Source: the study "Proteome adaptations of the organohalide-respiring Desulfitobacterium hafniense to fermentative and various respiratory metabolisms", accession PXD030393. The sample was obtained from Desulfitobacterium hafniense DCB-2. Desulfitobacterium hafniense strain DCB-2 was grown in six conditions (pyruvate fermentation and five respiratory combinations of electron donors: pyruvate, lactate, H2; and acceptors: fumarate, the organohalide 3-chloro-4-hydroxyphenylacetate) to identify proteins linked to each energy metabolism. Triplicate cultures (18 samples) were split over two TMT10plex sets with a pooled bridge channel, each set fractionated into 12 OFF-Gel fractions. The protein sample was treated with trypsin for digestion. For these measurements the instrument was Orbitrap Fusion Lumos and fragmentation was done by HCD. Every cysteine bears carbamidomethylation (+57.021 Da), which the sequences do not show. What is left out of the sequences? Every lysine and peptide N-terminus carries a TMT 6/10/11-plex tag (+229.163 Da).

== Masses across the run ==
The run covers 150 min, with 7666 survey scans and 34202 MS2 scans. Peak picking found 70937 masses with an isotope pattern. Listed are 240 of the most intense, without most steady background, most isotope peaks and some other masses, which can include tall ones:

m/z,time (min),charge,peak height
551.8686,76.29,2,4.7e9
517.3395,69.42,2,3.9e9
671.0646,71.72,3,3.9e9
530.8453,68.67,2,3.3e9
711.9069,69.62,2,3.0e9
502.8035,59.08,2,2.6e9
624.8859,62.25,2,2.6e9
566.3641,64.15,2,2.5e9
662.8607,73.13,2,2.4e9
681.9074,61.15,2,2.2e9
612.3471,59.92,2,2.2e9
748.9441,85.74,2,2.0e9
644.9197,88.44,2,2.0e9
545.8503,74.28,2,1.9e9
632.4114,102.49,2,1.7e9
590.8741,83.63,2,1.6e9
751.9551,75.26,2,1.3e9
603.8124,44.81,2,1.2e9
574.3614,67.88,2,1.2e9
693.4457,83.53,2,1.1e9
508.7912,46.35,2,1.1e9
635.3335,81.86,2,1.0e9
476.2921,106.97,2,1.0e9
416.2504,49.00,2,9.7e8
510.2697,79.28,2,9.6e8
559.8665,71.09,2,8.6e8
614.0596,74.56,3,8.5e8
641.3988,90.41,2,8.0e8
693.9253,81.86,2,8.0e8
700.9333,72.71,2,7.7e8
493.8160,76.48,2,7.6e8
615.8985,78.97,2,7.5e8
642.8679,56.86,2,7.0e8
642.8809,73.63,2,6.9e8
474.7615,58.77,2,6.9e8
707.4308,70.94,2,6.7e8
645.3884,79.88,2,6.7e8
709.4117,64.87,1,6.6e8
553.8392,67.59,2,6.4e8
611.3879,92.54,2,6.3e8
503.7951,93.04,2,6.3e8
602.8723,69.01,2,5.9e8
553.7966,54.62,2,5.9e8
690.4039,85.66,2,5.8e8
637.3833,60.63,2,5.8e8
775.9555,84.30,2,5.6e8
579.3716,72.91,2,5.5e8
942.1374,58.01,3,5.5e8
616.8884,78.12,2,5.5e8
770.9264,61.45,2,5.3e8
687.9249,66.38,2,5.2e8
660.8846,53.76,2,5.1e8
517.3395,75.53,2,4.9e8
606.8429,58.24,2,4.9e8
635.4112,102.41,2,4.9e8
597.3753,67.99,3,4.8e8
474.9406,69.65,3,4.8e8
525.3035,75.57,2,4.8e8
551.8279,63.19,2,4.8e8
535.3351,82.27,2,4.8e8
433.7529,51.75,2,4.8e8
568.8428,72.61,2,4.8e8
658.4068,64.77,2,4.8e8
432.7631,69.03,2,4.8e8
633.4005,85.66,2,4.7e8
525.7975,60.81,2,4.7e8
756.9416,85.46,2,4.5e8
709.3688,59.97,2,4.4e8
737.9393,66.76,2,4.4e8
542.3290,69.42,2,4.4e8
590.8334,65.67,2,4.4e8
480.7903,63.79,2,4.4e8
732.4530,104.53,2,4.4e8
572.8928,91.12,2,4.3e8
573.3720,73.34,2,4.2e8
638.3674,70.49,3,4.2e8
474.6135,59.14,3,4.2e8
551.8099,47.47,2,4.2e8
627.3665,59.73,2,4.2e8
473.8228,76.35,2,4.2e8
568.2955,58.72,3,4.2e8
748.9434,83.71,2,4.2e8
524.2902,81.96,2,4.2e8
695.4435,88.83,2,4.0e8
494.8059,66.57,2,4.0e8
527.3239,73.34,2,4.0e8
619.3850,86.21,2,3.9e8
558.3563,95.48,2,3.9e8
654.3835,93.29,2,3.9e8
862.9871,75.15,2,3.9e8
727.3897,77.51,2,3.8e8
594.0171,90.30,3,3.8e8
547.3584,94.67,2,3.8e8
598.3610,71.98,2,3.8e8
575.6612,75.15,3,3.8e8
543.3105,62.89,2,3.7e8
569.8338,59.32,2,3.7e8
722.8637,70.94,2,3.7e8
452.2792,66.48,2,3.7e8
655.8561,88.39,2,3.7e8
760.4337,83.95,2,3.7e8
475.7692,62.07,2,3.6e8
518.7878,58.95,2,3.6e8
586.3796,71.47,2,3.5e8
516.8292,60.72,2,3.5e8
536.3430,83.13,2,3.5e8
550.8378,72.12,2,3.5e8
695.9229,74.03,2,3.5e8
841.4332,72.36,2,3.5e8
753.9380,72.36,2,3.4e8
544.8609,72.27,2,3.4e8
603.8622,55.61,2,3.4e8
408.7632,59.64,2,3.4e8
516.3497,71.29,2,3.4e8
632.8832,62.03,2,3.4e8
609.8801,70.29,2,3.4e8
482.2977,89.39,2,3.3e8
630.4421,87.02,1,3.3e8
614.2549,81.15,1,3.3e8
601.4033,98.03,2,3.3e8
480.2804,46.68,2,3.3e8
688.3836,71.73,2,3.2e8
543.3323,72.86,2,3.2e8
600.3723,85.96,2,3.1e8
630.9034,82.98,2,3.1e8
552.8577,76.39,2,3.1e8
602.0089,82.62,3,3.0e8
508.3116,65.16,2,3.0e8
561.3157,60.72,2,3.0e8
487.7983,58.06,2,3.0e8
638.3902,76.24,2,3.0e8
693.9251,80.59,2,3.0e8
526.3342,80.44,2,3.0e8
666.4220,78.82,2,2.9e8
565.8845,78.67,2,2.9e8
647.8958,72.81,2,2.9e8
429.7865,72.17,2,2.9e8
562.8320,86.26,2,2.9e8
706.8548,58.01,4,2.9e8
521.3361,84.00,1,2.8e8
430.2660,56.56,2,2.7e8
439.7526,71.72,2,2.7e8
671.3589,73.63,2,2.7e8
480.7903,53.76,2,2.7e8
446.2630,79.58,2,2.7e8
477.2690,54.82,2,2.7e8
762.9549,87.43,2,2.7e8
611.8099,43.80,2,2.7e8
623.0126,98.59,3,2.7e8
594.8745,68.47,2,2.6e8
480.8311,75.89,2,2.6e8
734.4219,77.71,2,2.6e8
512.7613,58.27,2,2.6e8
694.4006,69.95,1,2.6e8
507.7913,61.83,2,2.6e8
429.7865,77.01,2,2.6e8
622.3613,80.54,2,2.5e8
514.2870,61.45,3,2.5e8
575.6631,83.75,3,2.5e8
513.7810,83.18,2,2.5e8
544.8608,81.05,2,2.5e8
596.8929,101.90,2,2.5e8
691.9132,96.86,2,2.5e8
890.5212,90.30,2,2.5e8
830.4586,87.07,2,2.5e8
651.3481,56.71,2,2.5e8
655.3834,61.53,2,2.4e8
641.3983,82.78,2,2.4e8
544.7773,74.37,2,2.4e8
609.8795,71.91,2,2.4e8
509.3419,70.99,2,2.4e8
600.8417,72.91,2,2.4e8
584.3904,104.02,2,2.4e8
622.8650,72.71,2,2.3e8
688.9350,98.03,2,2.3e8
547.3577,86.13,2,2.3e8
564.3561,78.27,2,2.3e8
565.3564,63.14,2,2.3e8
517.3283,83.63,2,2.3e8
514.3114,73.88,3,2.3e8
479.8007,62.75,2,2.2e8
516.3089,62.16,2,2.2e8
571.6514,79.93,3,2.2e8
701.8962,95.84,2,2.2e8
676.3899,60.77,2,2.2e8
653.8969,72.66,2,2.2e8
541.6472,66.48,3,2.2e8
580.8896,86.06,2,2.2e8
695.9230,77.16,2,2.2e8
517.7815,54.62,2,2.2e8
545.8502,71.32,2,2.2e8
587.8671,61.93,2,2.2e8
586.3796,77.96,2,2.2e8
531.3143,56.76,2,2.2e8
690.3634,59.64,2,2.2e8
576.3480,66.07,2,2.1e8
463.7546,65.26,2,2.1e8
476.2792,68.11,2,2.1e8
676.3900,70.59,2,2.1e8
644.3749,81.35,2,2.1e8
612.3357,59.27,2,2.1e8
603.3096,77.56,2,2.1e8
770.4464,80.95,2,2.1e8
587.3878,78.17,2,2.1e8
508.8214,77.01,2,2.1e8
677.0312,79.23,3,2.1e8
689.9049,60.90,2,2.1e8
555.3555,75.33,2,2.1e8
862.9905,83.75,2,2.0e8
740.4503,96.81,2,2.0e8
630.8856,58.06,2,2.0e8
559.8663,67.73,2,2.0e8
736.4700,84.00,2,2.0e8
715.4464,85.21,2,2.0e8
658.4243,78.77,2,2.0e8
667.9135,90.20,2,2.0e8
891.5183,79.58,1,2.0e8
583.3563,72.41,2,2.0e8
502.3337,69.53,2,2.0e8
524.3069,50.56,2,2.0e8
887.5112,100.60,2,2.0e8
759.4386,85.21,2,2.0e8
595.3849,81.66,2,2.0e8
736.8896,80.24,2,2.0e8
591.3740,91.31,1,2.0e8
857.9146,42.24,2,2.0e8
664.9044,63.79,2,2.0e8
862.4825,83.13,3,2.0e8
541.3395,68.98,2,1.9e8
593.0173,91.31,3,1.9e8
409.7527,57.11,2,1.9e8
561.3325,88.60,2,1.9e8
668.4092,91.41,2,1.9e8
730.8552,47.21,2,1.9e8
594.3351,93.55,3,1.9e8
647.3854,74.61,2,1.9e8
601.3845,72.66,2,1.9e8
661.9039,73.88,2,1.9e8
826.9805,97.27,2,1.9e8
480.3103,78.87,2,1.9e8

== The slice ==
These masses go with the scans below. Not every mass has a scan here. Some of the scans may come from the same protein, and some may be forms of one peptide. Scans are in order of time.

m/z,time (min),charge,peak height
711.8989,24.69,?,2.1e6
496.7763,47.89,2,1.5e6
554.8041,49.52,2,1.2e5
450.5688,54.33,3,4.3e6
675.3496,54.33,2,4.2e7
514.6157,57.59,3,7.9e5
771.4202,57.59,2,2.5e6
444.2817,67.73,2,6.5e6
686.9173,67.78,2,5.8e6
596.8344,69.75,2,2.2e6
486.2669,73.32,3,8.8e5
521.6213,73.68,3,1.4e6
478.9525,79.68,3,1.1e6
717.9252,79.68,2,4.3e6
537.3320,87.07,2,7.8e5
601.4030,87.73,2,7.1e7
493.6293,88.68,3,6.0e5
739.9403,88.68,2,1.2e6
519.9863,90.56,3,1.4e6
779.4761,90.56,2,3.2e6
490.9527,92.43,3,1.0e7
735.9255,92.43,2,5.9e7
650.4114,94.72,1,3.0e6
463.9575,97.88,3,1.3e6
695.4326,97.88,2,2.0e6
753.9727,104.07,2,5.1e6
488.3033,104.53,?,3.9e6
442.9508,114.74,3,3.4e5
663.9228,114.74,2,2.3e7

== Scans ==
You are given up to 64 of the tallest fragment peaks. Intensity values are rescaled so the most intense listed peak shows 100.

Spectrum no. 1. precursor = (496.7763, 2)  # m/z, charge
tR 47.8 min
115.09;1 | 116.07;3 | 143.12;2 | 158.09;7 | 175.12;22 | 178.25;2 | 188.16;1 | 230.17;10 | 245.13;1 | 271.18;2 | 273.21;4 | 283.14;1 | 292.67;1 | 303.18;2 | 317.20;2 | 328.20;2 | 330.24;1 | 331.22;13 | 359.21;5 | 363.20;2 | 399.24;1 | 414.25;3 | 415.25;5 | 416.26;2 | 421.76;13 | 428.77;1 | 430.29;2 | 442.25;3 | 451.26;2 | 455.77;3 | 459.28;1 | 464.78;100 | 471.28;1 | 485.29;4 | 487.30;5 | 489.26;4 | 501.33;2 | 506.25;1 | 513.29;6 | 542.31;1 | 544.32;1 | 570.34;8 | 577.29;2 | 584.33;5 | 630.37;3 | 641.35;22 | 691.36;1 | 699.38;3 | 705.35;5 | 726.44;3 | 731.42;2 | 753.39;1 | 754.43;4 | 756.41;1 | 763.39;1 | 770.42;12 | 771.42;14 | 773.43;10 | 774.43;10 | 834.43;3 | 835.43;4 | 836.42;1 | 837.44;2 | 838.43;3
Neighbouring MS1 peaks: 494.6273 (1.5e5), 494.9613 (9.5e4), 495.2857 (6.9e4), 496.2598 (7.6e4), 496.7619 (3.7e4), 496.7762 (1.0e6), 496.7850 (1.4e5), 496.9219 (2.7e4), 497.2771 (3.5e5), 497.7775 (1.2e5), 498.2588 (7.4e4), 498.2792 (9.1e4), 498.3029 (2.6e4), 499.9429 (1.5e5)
Matches:
1) EM(+15.99)AAGIR (secure)
Peak assignments:
158.09 y1-NH3
175.12 y1
230.17 cleaved tag
271.18 y2-NH3
328.20 y3-NH3
331.22 a1
359.21 b1
399.24 y4-NH3
416.26 y4
442.25 b2-CH4SO
464.78 parent-CH4SO++
487.30 y5
506.25 b2
513.29 b3-CH4SO
570.34 y6-CH4SO
577.29 b3
584.33 b4-CH4SO
641.35 b5-CH4SO
705.35 b5
754.43 b6-CH4SO

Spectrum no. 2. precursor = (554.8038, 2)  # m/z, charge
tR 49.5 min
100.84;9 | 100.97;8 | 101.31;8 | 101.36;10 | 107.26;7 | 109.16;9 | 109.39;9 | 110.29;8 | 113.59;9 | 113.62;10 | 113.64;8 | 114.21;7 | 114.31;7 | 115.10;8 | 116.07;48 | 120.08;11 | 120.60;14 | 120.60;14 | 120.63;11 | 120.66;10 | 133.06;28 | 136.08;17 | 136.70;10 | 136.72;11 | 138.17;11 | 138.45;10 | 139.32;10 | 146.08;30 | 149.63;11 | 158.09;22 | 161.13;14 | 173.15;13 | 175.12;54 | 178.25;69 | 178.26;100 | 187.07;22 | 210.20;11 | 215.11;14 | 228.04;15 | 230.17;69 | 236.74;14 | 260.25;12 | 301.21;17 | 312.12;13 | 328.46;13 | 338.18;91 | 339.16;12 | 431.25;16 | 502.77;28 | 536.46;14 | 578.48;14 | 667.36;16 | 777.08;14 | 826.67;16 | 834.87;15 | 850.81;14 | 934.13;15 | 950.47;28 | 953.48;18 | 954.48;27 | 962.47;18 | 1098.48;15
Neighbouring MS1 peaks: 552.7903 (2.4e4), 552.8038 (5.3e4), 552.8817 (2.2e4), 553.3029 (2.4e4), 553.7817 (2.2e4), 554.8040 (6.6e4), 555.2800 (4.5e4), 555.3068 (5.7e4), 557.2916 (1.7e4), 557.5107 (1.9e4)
Matches: no reliable match

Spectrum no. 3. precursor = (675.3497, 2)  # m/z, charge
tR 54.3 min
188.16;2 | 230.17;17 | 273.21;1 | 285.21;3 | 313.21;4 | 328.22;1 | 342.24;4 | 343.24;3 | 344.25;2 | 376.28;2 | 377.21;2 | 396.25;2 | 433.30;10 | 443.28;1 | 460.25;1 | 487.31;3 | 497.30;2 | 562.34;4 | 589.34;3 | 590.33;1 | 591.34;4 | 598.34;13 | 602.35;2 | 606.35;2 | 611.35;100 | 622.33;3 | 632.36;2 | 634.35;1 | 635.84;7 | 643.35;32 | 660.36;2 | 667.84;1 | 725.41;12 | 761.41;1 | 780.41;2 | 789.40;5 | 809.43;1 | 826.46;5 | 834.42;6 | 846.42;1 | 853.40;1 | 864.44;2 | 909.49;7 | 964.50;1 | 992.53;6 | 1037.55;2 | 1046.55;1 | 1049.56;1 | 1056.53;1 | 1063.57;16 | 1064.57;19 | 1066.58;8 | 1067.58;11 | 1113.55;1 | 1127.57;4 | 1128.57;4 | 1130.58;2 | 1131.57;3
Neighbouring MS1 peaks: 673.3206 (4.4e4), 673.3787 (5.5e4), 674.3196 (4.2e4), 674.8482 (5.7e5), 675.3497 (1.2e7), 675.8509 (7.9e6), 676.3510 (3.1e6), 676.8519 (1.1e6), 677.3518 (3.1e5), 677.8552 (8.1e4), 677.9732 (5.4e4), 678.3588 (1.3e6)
Matches:
1) M(+15.99)M(+15.99)TYEGK (probable)
Peak assignments:
230.17 cleaved tag
376.28 y1
377.21 b1
433.30 y2
460.25 b2-CH4SO
562.34 y3
643.35 parent-CH4SO++
725.41 y4
809.43 y5-NH3
826.46 y5
853.40 b5-CH4SO
909.49 y6-CH4SO

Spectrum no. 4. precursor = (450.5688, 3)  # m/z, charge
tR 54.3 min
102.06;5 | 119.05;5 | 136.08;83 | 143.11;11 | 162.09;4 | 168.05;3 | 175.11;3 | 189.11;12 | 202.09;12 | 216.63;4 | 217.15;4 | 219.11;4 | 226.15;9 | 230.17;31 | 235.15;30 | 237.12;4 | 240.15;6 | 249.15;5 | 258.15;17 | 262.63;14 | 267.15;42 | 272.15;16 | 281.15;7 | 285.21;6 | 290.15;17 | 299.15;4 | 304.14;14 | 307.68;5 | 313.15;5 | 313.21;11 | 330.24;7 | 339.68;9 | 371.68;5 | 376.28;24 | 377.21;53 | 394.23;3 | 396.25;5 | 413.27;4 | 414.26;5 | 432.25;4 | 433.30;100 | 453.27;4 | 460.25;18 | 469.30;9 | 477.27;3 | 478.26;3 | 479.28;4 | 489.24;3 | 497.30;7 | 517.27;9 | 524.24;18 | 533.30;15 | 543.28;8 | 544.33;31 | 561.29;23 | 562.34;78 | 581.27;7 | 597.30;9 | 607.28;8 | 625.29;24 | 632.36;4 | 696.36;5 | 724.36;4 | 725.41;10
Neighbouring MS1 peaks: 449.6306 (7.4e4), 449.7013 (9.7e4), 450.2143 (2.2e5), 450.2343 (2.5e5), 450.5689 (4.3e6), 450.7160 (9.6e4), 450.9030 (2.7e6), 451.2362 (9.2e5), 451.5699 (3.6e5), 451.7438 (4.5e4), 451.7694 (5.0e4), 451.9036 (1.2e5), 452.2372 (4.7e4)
Same neutral mass as scan 3, at another charge and at about the same time. The peaks in common include that scan's b1, y1, y2, y3 and y4.
Matches:
1) M(+15.99)M(+15.99)TYEGK (secure)
Peak assignments:
102.06 immonium E
136.08 immonium Y
217.15 y2++
230.17 cleaved tag
376.28 y1
377.21 b1
433.30 y2
460.25 b2-CH4SO
524.24 b2
544.33 y3-H2O
561.29 b3-CH4SO
562.34 y3
597.30 a3
607.28 b3-H2O
625.29 b3
724.36 b4-CH4SO
725.41 y4

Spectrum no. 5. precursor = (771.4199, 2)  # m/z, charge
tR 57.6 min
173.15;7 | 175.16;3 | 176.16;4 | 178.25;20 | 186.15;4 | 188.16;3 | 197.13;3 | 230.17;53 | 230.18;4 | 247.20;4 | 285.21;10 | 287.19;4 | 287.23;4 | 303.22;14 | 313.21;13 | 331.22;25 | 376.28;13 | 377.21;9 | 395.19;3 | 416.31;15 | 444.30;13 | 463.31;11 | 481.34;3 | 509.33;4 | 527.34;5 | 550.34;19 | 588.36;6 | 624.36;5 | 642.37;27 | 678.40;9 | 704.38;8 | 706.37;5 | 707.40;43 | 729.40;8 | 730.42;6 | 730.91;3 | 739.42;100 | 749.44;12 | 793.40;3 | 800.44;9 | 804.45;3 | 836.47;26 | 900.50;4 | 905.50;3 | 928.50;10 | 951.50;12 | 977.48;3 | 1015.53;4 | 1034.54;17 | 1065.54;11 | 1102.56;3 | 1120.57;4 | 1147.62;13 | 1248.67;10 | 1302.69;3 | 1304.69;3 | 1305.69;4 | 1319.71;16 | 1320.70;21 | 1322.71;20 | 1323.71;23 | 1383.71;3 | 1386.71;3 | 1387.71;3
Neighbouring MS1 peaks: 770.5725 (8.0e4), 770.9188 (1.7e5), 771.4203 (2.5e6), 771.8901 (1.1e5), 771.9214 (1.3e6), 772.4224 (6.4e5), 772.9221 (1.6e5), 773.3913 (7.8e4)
Matches:
1) TLM(+15.99)DSAQSSK (secure)
Peak assignments:
230.17 cleaved tag
303.22 a1
331.22 b1
376.28 y1
416.31 a2
444.30 b2
463.31 y2
527.34 b3-CH4SO
550.34 y3
642.37 b4-CH4SO
678.40 y4
706.37 b4
729.40 b5-CH4SO
739.42 parent-CH4SO++
749.44 y5
793.40 b5
800.44 b6-CH4SO
836.47 y6
928.50 b7-CH4SO
951.50 y7
1015.53 b8-CH4SO
1034.54 y8-CH4SO
1102.56 b9-CH4SO
1147.62 y9-CH4SO

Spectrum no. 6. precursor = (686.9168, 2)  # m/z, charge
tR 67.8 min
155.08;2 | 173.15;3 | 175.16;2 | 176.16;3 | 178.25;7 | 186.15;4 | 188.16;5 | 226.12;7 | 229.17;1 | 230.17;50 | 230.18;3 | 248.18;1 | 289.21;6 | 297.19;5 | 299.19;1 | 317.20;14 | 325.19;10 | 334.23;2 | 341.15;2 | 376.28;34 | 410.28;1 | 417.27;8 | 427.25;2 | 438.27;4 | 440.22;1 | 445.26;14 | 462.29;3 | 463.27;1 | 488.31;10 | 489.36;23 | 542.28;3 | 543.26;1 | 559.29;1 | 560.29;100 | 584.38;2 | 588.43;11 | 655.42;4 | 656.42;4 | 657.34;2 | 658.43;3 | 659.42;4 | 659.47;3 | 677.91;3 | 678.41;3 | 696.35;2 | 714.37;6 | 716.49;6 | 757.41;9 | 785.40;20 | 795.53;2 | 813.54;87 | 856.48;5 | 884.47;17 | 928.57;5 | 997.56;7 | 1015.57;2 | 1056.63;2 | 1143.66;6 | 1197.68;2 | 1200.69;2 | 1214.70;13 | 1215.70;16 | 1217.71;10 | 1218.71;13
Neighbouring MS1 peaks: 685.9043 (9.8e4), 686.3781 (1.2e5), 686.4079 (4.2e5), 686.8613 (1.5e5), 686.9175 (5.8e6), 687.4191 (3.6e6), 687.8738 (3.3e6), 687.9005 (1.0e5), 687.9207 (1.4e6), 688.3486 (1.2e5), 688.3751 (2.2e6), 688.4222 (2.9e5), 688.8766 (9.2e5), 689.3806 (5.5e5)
Matches:
1) SQDPGAVIK (secure)
Peak assignments:
155.08 internal PG
226.12 internal PGA
230.17 cleaved tag
289.21 a1
317.20 b1
325.19 internal PGAV
341.15 internal QDP
376.28 y1
417.27 a2
427.25 b2-H2O
438.27 internal PGAVI
445.26 b2
489.36 y2
542.28 b3-H2O
543.26 b3-NH3
560.29 b3
588.43 y3
657.34 b4
659.47 y4
677.91 parent-H2O++
678.41 parent-NH3++
696.35 b5-H2O
714.37 b5
716.49 y5
757.41 a6
785.40 b6
813.54 y6
856.48 a7
884.47 b7
928.57 y7
997.56 b8
1056.63 y8

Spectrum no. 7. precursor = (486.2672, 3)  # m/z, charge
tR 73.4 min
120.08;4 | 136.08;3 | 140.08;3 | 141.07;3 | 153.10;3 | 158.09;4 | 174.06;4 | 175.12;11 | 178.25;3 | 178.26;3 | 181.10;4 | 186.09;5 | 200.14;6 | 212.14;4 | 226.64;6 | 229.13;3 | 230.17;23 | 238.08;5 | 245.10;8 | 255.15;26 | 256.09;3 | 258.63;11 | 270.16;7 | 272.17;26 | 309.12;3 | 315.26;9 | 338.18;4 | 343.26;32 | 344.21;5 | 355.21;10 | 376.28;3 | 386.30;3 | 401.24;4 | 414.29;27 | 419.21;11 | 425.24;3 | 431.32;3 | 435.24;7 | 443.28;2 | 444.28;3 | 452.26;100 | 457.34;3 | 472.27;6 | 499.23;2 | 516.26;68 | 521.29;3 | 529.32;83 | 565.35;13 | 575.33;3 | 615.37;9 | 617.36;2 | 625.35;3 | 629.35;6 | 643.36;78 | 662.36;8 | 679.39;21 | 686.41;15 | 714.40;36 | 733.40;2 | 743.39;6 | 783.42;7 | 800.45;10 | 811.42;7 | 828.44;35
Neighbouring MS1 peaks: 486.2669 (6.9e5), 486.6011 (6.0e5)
Matches:
1) LADNANLPM(+15.99)PR (secure)
Peak assignments:
158.09 y1-NH3
175.12 y1
186.09 internal NA
226.64 y4-CH4SO++
230.17 cleaved tag
245.10 internal PM(+15.99)
255.15 y2-NH3
258.63 y4++
272.17 y2
315.26 a1
343.26 b1
355.21 y3-CH4SO
386.30 a2
414.29 b2
419.21 y3
452.26 y4-CH4SO
499.23 y4-NH3
516.26 y4
529.32 b3
565.35 y5-CH4SO
615.37 a4
625.35 b4-H2O
629.35 y5
643.36 b4
679.39 y6-CH4SO
686.41 a5
714.40 b5
743.39 y6
800.45 a6
811.42 b6-NH3
828.44 b6

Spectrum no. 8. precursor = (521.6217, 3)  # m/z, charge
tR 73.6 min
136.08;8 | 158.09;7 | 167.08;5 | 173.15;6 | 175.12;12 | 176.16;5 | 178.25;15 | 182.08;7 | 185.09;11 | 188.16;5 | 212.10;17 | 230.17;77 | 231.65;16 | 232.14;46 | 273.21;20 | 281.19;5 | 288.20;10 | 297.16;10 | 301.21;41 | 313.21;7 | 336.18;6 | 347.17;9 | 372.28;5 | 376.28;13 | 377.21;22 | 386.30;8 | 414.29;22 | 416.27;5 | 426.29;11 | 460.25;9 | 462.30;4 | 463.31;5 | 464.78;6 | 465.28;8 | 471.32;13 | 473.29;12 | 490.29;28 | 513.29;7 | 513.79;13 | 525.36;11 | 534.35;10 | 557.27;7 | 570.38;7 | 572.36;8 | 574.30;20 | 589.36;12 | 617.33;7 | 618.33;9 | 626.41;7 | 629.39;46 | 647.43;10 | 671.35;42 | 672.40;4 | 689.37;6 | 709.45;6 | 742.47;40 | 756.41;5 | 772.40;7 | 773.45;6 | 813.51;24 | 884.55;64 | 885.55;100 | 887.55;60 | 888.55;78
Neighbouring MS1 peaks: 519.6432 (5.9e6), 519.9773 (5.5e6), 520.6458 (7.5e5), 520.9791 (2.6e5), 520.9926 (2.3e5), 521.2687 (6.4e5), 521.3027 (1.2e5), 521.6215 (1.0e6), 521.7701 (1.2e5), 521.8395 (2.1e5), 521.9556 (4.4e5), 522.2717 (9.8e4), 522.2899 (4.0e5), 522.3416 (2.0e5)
Matches:
1) M(+15.99)IVTTTPNIDGR (secure)
Peak assignments:
158.09 y1-NH3
175.12 y1
230.17 cleaved tag
232.14 y2
336.18 y6++
347.17 y3
377.21 b1
426.29 b2-CH4SO
460.25 y4
462.30 a2
490.29 b2
525.36 b3-CH4SO
557.27 y5-NH3
574.30 y5
589.36 b3
626.41 b4-CH4SO
671.35 y6
672.40 b4-H2O
772.40 y7
773.45 b5-H2O

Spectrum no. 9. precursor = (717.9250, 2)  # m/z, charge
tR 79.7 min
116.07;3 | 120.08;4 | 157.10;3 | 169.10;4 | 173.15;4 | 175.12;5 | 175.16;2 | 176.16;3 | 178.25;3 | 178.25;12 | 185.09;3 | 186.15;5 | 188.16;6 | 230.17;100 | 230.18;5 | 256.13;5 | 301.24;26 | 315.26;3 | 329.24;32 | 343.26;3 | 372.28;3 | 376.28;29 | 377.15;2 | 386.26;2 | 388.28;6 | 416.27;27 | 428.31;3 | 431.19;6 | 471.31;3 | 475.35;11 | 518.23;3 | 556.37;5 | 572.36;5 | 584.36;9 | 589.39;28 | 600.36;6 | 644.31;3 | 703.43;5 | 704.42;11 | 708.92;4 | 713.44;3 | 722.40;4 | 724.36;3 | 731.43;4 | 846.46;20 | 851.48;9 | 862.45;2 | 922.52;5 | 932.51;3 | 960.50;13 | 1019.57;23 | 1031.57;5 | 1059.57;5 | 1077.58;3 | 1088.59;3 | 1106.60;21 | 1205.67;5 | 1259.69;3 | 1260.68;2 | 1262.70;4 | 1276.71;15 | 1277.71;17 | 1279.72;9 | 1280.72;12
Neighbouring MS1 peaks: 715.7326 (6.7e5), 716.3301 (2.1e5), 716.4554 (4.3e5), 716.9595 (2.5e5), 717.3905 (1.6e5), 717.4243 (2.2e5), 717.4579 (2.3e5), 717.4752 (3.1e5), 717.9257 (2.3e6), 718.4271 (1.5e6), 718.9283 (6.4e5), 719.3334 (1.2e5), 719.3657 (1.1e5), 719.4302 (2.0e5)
Matches:
1) VSPAFDNVK (secure)
Peak assignments:
120.08 immonium F
157.10 internal SP-CO
169.10 internal PA
185.09 internal SP
230.17 cleaved tag
256.13 internal SPA
301.24 a1
329.24 b1
376.28 y1
377.15 internal FDN
388.28 a2
416.27 b2
431.19 internal PAFD
475.35 y2
556.37 a4
572.36 y3-NH3
584.36 b4
589.39 y3
644.31 internal PAFDNV
703.43 a5
704.42 y4
708.92 parent-H2O++
731.43 b5
846.46 b6
851.48 y5
922.52 y6
932.51 a7
960.50 b7
1019.57 y7
1031.57 a8
1059.57 b8
1088.59 y8-H2O
1106.60 y8

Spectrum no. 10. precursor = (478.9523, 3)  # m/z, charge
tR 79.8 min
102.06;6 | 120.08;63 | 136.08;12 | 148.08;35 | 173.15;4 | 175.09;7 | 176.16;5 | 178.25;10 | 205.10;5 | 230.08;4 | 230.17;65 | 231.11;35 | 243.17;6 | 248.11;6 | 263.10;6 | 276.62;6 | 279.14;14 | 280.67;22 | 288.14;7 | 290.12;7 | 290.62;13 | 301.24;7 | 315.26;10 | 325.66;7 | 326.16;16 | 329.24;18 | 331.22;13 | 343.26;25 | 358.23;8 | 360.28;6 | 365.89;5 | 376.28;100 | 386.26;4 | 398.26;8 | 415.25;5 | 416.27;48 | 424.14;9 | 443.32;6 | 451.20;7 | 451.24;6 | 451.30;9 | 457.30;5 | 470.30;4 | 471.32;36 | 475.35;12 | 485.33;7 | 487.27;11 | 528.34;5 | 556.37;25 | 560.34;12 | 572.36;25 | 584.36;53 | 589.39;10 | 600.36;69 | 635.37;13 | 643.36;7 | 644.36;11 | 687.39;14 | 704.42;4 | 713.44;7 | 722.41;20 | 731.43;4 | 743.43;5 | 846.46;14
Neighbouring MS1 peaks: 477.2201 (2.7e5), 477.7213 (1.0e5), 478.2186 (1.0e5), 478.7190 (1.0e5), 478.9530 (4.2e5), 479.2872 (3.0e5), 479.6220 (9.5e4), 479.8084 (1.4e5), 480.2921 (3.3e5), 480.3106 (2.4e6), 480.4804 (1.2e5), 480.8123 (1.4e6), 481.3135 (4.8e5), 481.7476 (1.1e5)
Same neutral mass as scan 9, in a different charge state and at about the same time. Shared peaks include that scan's b2, b4, b5, b6, y1, y2, y3 and y4.
Matches:
1) VSPAFDNVK (secure)
Peak assignments:
120.08 immonium F
230.17 cleaved tag
301.24 a1
329.24 b1
376.28 y1
398.26 b2-H2O
416.27 b2
475.35 y2
485.33 a3
556.37 a4
572.36 y3-NH3
584.36 b4
589.39 y3
687.39 y4-NH3
704.42 y4
731.43 b5
846.46 b6

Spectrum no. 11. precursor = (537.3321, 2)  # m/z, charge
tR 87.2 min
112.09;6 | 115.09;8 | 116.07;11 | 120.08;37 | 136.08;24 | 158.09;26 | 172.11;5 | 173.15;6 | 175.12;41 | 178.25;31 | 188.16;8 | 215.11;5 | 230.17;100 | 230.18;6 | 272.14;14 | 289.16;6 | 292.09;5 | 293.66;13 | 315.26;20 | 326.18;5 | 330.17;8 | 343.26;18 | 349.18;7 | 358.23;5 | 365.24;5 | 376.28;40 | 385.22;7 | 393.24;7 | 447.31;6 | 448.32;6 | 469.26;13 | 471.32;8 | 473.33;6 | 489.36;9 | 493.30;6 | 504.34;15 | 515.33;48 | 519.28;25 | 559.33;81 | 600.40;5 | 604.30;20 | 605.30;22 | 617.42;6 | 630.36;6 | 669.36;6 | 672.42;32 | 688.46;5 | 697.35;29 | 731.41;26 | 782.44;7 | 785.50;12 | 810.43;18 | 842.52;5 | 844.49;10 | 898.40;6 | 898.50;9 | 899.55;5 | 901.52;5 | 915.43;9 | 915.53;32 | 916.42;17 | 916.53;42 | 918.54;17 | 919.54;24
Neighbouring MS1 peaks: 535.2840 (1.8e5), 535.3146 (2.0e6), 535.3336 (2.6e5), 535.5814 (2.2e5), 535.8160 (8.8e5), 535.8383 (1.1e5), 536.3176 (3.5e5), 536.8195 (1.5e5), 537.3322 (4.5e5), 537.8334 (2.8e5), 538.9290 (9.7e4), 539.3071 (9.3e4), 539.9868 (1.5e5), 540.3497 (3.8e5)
Matches:
1) ITDIIGGR (secure)
Peak assignments:
112.09 immonium R-NH3
158.09 y1-NH3
175.12 y1
215.11 y2-NH3
230.17 cleaved tag
272.14 y3-NH3
289.16 y3
315.26 a1
330.17 internal TDI
343.26 b1
385.22 y4-NH3
515.33 y5
559.33 b3
630.36 y6
672.42 b4
731.41 y7
785.50 b5
842.52 b6
899.55 b7

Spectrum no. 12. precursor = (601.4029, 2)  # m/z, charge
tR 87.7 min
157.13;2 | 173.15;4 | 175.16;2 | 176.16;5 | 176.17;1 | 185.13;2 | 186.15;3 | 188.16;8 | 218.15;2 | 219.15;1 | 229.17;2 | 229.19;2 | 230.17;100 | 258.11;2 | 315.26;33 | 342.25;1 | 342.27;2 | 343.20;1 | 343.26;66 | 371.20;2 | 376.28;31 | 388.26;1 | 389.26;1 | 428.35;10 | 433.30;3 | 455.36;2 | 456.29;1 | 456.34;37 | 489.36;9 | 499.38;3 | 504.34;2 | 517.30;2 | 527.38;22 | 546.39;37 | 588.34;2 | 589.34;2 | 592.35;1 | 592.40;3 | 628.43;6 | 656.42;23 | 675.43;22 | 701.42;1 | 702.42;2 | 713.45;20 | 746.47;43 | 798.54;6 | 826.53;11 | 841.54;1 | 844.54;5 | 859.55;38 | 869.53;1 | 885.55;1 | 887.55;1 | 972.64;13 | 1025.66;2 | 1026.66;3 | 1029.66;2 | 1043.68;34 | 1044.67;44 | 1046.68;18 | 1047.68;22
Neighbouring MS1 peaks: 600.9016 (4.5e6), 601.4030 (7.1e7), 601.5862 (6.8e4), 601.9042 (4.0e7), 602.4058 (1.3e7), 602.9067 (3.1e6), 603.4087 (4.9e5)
Matches:
1) LIAEGLK (secure)
Peak assignments:
157.13 internal IA-CO
185.13 internal IA
230.17 cleaved tag
258.11 internal AEG
315.26 a1
343.26 b1
371.20 internal IAEG
376.28 y1
428.35 a2
456.34 b2
489.36 y2
499.38 a3
527.38 b3
546.39 y3
592.40 parent-H2O++
628.43 a4
656.42 b4
675.43 y4
713.45 b5
746.47 y5
798.54 a6
826.53 b6
841.54 y6-H2O
859.55 y6

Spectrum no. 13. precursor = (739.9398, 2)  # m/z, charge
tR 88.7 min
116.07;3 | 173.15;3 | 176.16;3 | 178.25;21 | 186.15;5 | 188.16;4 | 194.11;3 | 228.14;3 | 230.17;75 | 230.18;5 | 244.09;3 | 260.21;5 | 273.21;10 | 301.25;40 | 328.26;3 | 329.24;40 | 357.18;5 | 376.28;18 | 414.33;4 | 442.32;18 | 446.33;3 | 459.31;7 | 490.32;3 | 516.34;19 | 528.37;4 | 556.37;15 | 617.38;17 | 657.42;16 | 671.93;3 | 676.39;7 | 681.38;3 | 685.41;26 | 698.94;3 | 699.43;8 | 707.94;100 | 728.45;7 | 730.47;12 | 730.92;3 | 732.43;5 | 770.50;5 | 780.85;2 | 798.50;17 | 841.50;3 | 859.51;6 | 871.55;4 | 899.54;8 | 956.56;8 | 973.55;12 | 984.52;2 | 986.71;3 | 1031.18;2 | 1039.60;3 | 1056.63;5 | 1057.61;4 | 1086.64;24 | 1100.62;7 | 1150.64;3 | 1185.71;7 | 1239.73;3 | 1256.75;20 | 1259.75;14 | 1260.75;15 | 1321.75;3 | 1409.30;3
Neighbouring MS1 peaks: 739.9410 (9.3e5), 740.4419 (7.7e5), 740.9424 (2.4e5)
Matches:
1) VLNELTGM(+15.99)K (secure)
Peak assignments:
230.17 cleaved tag
301.25 a1
329.24 b1
357.18 internal LNE
376.28 y1
414.33 a2
442.32 b2
459.31 y2-CH4SO
516.34 y3-CH4SO
528.37 a3
556.37 b3
617.38 y4-CH4SO
657.42 a4
681.38 y4
685.41 b4
707.94 parent-CH4SO++
730.47 y5-CH4SO
770.50 a5
798.50 b5
859.51 y6-CH4SO
871.55 a6
899.54 b6
956.56 b7
973.55 y7-CH4SO
1039.60 b8-CH4SO
1086.64 y8-CH4SO
1150.64 y8

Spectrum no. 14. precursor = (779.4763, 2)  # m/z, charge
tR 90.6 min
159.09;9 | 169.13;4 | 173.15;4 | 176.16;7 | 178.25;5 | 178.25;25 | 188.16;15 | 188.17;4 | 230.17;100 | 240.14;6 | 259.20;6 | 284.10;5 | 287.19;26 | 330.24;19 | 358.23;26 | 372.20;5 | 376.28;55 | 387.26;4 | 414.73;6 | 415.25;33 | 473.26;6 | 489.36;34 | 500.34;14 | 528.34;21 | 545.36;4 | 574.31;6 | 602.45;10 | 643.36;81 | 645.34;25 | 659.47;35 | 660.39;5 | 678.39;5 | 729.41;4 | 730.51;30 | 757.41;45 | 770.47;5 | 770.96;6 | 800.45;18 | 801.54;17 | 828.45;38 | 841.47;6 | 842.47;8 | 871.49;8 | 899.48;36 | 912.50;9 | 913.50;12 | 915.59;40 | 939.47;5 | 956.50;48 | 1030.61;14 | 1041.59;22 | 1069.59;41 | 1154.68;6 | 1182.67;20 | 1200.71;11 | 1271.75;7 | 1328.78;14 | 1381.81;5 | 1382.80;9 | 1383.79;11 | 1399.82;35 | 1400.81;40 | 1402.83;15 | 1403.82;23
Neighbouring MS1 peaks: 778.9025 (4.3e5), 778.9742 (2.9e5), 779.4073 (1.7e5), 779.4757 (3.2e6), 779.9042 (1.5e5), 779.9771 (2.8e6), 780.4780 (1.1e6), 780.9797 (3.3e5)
Matches:
1) GAGLDNAAGLLK (secure)
Peak assignments:
230.17 cleaved tag
259.20 a1
287.19 b1
330.24 a2
358.23 b2
376.28 y1
387.26 a3
415.25 b3
489.36 y2
500.34 a4
528.34 b4
602.45 y3
643.36 b5
659.47 y4
729.41 a6
730.51 y5
757.41 b6
770.47 parent-H2O++
770.96 parent-NH3++
800.45 a7
801.54 y6
828.45 b7
871.49 a8
899.48 b8
915.59 y7
939.47 b9-NH3
956.50 b9
1030.61 y8
1041.59 a10
1069.59 b10
1154.68 a11
1182.67 b11
1200.71 y10
1271.75 y11

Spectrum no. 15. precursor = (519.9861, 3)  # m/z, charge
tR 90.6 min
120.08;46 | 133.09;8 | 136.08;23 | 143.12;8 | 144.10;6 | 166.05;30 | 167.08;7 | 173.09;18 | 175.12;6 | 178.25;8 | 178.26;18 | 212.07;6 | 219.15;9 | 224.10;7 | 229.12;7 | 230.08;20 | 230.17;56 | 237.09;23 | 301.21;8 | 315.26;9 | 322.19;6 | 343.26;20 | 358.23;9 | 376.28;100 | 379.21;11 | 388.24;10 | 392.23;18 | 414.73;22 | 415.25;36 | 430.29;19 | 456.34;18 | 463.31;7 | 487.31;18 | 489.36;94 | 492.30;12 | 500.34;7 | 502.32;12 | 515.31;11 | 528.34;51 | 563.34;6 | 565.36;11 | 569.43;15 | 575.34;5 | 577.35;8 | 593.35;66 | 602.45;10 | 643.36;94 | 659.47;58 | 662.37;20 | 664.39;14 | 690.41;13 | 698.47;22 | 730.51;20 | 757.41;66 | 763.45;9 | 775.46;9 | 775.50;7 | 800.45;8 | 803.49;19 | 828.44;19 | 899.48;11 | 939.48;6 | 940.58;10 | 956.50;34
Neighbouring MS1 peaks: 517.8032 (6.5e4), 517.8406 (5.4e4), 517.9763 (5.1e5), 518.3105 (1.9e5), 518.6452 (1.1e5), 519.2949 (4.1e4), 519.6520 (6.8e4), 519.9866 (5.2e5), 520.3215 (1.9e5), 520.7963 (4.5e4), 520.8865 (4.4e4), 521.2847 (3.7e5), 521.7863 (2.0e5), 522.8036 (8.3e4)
Same neutral mass as scan 14, in a different charge state and at about the same time. The peaks in common include that scan's b7, b8, b9, y1, y2, y3, y4 and y5.
Matches:
1) GAGLDNAAGLLK (secure)
Peak assignments:
229.12 internal LD
230.08 internal DN
230.17 cleaved tag
358.23 b2
376.28 y1
415.25 b3
489.36 y2
500.34 a4
528.34 b4
602.45 y3
643.36 b5
659.47 y4
730.51 y5
757.41 b6
800.45 a7
828.44 b7
899.48 b8
939.48 b9-NH3
956.50 b9

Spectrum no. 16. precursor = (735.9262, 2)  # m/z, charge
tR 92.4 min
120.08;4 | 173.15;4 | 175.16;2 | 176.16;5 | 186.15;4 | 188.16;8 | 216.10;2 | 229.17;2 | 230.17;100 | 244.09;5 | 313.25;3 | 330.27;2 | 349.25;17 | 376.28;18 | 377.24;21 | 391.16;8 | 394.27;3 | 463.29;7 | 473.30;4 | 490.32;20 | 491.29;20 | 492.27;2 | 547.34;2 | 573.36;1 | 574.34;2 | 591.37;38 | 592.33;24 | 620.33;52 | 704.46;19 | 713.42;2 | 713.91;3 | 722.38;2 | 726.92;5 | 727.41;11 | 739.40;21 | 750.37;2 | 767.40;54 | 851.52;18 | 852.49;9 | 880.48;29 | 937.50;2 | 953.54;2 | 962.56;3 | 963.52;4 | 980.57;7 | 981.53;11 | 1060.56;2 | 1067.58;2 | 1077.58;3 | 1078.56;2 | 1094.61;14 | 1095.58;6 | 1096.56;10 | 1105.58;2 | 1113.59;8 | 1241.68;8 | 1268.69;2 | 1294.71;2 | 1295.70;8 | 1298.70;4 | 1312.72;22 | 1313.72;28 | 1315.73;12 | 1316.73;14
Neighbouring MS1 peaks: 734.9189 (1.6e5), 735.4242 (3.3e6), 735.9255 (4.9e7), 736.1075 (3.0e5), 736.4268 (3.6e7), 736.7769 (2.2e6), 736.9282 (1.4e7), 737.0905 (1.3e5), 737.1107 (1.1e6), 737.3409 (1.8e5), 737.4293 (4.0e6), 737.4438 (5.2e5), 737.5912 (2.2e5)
Matches:
1) FNEFITNK (secure)
Peak assignments:
120.08 immonium F
216.10 internal TN
230.17 cleaved tag
244.09 internal NE
349.25 a1
376.28 y1
377.24 b1
391.16 internal NEF
463.29 a2
473.30 y2-NH3
490.32 y2
491.29 b2
573.36 y3-H2O
574.34 y3-NH3
591.37 y3
592.33 a3
620.33 b3
704.46 y4
726.92 parent-H2O++
727.41 parent-NH3++
739.40 a4
750.37 b4-NH3
767.40 b4
851.52 y5
852.49 a5
880.48 b5
953.54 a6
962.56 y6-H2O
963.52 b6-H2O
980.57 y6
981.53 b6
1067.58 a7
1077.58 y7-NH3
1078.56 b7-NH3
1094.61 y7
1095.58 b7

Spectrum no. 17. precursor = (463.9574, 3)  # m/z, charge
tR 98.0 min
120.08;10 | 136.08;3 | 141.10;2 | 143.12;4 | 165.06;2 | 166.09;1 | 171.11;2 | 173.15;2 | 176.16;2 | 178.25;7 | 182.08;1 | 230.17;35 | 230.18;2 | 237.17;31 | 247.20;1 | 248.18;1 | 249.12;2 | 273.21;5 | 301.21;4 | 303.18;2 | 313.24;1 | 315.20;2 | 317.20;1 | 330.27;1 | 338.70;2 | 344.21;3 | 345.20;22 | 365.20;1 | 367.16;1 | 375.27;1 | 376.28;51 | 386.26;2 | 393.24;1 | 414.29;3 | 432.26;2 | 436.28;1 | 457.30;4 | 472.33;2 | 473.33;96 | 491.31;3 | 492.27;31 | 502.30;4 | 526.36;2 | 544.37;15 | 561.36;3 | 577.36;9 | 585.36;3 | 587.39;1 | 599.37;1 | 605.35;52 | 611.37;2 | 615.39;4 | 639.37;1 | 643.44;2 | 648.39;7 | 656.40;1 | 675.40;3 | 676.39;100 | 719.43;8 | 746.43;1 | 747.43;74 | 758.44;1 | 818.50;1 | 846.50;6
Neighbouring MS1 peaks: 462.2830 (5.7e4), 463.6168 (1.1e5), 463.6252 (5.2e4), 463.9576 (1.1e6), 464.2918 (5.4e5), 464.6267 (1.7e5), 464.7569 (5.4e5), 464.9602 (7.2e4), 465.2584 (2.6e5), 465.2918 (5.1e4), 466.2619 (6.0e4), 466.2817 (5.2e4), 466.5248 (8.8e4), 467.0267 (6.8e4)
Matches:
1) DFLAAVAPK (secure)
Peak assignments:
120.08 immonium F
143.12 internal AV-CO
171.11 internal AV
230.17 cleaved tag
237.17 y2++
317.20 a1
345.20 b1
376.28 y1
473.33 y2
492.27 b2
526.36 y3-H2O
544.37 y3
577.36 a3
605.35 b3
643.44 y4
648.39 a4
676.39 b4
719.43 a5
747.43 b5
818.50 a6
846.50 b6

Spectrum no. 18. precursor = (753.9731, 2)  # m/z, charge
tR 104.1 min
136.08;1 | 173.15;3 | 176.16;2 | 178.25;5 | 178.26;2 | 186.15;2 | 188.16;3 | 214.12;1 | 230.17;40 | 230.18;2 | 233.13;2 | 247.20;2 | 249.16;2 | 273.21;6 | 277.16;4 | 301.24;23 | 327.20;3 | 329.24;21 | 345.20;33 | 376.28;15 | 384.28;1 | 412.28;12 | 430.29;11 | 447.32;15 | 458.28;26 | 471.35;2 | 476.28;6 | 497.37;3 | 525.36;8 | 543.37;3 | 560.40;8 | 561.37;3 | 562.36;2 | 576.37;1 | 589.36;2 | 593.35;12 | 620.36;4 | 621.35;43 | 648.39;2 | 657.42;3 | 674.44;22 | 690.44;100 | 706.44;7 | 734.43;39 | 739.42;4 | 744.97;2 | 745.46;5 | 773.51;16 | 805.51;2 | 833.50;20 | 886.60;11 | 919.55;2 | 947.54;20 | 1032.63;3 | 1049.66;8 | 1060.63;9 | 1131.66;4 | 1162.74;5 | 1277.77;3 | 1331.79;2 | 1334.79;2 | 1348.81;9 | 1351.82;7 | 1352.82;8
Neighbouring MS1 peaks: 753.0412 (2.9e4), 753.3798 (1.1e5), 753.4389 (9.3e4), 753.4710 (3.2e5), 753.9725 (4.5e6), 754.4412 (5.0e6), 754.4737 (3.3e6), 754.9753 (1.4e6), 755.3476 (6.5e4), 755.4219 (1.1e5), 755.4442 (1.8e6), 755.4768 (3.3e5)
Matches:
1) DLYLVNLAK (secure)
Peak assignments:
136.08 immonium Y
214.12 internal VN
230.17 cleaved tag
249.16 internal LY-CO
277.16 internal LY
327.20 internal LVN
345.20 b1
376.28 y1
430.29 a2
447.32 y2
458.28 b2
543.37 y3-NH3
560.40 y3
593.35 a3
621.35 b3
657.42 y4-NH3
674.44 y4
706.44 a4
734.43 b4
744.97 parent-H2O++
745.46 parent-NH3++
773.51 y5
805.51 a5
833.50 b5
886.60 y6
919.55 a6
947.54 b6
1032.63 y7-NH3
1049.66 y7
1060.63 b7
1131.66 b8
1162.74 y8

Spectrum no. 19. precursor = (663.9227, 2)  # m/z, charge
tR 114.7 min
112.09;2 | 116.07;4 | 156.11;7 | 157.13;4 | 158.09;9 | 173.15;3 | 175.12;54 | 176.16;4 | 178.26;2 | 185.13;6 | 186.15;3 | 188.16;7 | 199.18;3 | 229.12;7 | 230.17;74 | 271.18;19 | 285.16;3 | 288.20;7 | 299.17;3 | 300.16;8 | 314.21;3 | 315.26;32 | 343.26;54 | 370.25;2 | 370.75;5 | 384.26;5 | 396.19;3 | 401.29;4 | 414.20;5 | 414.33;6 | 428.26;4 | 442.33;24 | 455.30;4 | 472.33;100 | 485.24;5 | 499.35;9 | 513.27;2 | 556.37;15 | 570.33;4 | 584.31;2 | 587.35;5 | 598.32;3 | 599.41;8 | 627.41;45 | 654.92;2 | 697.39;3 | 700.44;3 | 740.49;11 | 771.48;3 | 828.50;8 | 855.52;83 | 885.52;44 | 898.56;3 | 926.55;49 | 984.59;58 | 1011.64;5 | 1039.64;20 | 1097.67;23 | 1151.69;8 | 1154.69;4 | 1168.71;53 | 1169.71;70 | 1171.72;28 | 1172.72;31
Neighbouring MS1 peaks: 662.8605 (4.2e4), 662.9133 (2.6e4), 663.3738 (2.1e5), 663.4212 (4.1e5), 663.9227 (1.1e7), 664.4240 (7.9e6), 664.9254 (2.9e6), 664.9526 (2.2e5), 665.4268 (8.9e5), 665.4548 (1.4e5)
Matches:
1) LVGGALDALLR (secure)
Peak assignments:
112.09 immonium R-NH3
157.13 internal AL-CO
158.09 y1-NH3
175.12 y1
185.13 internal AL
229.12 internal LD
230.17 cleaved tag
271.18 y2-NH3
285.16 internal VGGA
288.20 y2
299.17 internal GGAL
300.16 internal ALD
315.26 a1
343.26 b1
384.26 y3-NH3
401.29 y3
414.33 a2
442.33 b2
455.30 y4-NH3
472.33 y4
499.35 b3
556.37 b4
570.33 y5-NH3
587.35 y5
599.41 a5
627.41 b5
654.92 parent-H2O++
700.44 y6
740.49 b6
771.48 y7
828.50 y8
855.52 b7
885.52 y9
898.56 a8
926.55 b8
984.59 y10
1011.64 a9
1039.64 b9

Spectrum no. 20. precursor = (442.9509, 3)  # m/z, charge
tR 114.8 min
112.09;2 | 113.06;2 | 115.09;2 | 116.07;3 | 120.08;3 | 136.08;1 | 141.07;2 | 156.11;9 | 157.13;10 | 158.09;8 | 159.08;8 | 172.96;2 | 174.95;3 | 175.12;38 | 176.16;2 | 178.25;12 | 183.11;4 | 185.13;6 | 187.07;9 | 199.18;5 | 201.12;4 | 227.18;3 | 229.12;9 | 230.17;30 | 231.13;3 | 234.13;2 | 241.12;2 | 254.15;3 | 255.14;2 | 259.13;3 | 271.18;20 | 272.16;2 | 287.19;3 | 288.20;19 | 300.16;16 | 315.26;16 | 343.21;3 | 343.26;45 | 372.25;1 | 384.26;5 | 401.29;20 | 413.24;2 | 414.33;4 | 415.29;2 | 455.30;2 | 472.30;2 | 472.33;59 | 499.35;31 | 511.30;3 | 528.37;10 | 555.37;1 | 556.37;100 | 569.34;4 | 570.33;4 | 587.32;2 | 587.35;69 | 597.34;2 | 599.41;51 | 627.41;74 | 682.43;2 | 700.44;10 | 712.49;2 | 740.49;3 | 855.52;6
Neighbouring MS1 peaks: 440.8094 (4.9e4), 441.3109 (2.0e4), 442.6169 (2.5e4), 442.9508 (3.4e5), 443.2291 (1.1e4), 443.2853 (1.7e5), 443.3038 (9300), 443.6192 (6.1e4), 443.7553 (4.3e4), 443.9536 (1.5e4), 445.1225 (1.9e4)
Same neutral mass as scan 19, at another charge and at about the same time. The peaks in common include scan 19's b6, b7, y1, y2, y3, y4, y5 and y6.
Matches:
1) LVGGALDALLR (secure)
Peak assignments:
112.09 immonium R-NH3
157.13 internal AL-CO
158.09 y1-NH3
159.08 internal DA-CO
175.12 y1
185.13 internal AL
187.07 internal DA
199.18 internal LL-CO
201.12 internal LD-CO
227.18 internal LL
229.12 internal LD
230.17 cleaved tag
271.18 y2-NH3
288.20 y2
300.16 internal ALD
315.26 a1
343.26 b1
384.26 y3-NH3
401.29 y3
413.24 internal LDAL
414.33 a2
455.30 y4-NH3
472.33 y4
499.35 b3
528.37 a4
556.37 b4
569.34 y5-H2O
570.33 y5-NH3
587.35 y5
599.41 a5
627.41 b5
682.43 y6-H2O
700.44 y6
712.49 a6
740.49 b6
855.52 b7

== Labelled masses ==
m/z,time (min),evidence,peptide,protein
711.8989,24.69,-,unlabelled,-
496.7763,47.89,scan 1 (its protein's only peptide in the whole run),EM(+15.99)AAGIR,cinA (rests on one peptide)
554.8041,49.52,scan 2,unlabelled,-
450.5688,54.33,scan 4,M(+15.99)M(+15.99)TYEGK,ribH
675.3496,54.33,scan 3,M(+15.99)M(+15.99)TYEGK,ribH
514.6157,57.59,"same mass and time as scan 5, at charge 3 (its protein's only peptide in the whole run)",TLM(+15.99)DSAQSSK,Twitching motility protein (B8FQ84) (rests on one peptide)
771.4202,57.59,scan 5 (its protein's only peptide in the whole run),TLM(+15.99)DSAQSSK,Twitching motility protein (B8FQ84) (rests on one peptide)
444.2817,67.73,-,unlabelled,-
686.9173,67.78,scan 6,SQDPGAVIK,Metal dependent phosphohydrolase (B8FT78)
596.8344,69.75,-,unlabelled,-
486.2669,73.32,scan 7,LADNANLPM(+15.99)PR,htpX
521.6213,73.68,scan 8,M(+15.99)IVTTTPNIDGR,Dhaf_3855
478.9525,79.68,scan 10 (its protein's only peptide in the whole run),VSPAFDNVK,"Transcriptional regulator, AbrB family (B8G0X0) (rests on one peptide)"
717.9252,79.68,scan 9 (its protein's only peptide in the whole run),VSPAFDNVK,"Transcriptional regulator, AbrB family (B8G0X0) (rests on one peptide)"
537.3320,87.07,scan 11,ITDIIGGR,Dhaf_3855
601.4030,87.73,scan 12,LIAEGLK,ribH
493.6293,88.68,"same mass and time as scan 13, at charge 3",VLNELTGM(+15.99)K,Uncharacterized protein (B8FP11)
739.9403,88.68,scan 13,VLNELTGM(+15.99)K,Uncharacterized protein (B8FP11)
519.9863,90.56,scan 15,GAGLDNAAGLLK,trmFO
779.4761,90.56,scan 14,GAGLDNAAGLLK,trmFO
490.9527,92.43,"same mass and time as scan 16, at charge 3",FNEFITNK,ribH
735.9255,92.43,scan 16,FNEFITNK,ribH
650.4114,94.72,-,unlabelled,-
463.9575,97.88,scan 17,DFLAAVAPK,Beta-lactamase domain protein (B8FZX1)
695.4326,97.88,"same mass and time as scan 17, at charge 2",DFLAAVAPK,Beta-lactamase domain protein (B8FZX1)
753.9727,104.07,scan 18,DLYLVNLAK,Uncharacterized protein (B8FP11)
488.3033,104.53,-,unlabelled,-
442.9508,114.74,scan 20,LVGGALDALLR,ribH
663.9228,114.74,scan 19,LVGGALDALLR,ribH

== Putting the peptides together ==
- Scans 3, 4, 12, 16, 19 and 20: 4 peptides of 6,7-dimethyl-8-ribityllumazine synthase (ribH, B8FXB6). These scans cover residues 1-14 and 22-40 of its 154 residues.
- Scans 8 and 11: 2 peptides of UPF0145 protein Dhaf_3855 (Dhaf_3855, B8FS83). These scans cover residues 1-12 and 39-46 of its 106 residues.
- Scans 13 and 18: 2 peptides of Uncharacterized protein (Dhaf_1484, B8FP11). These scans cover residues 17-25 and 126-134 of its 139 residues.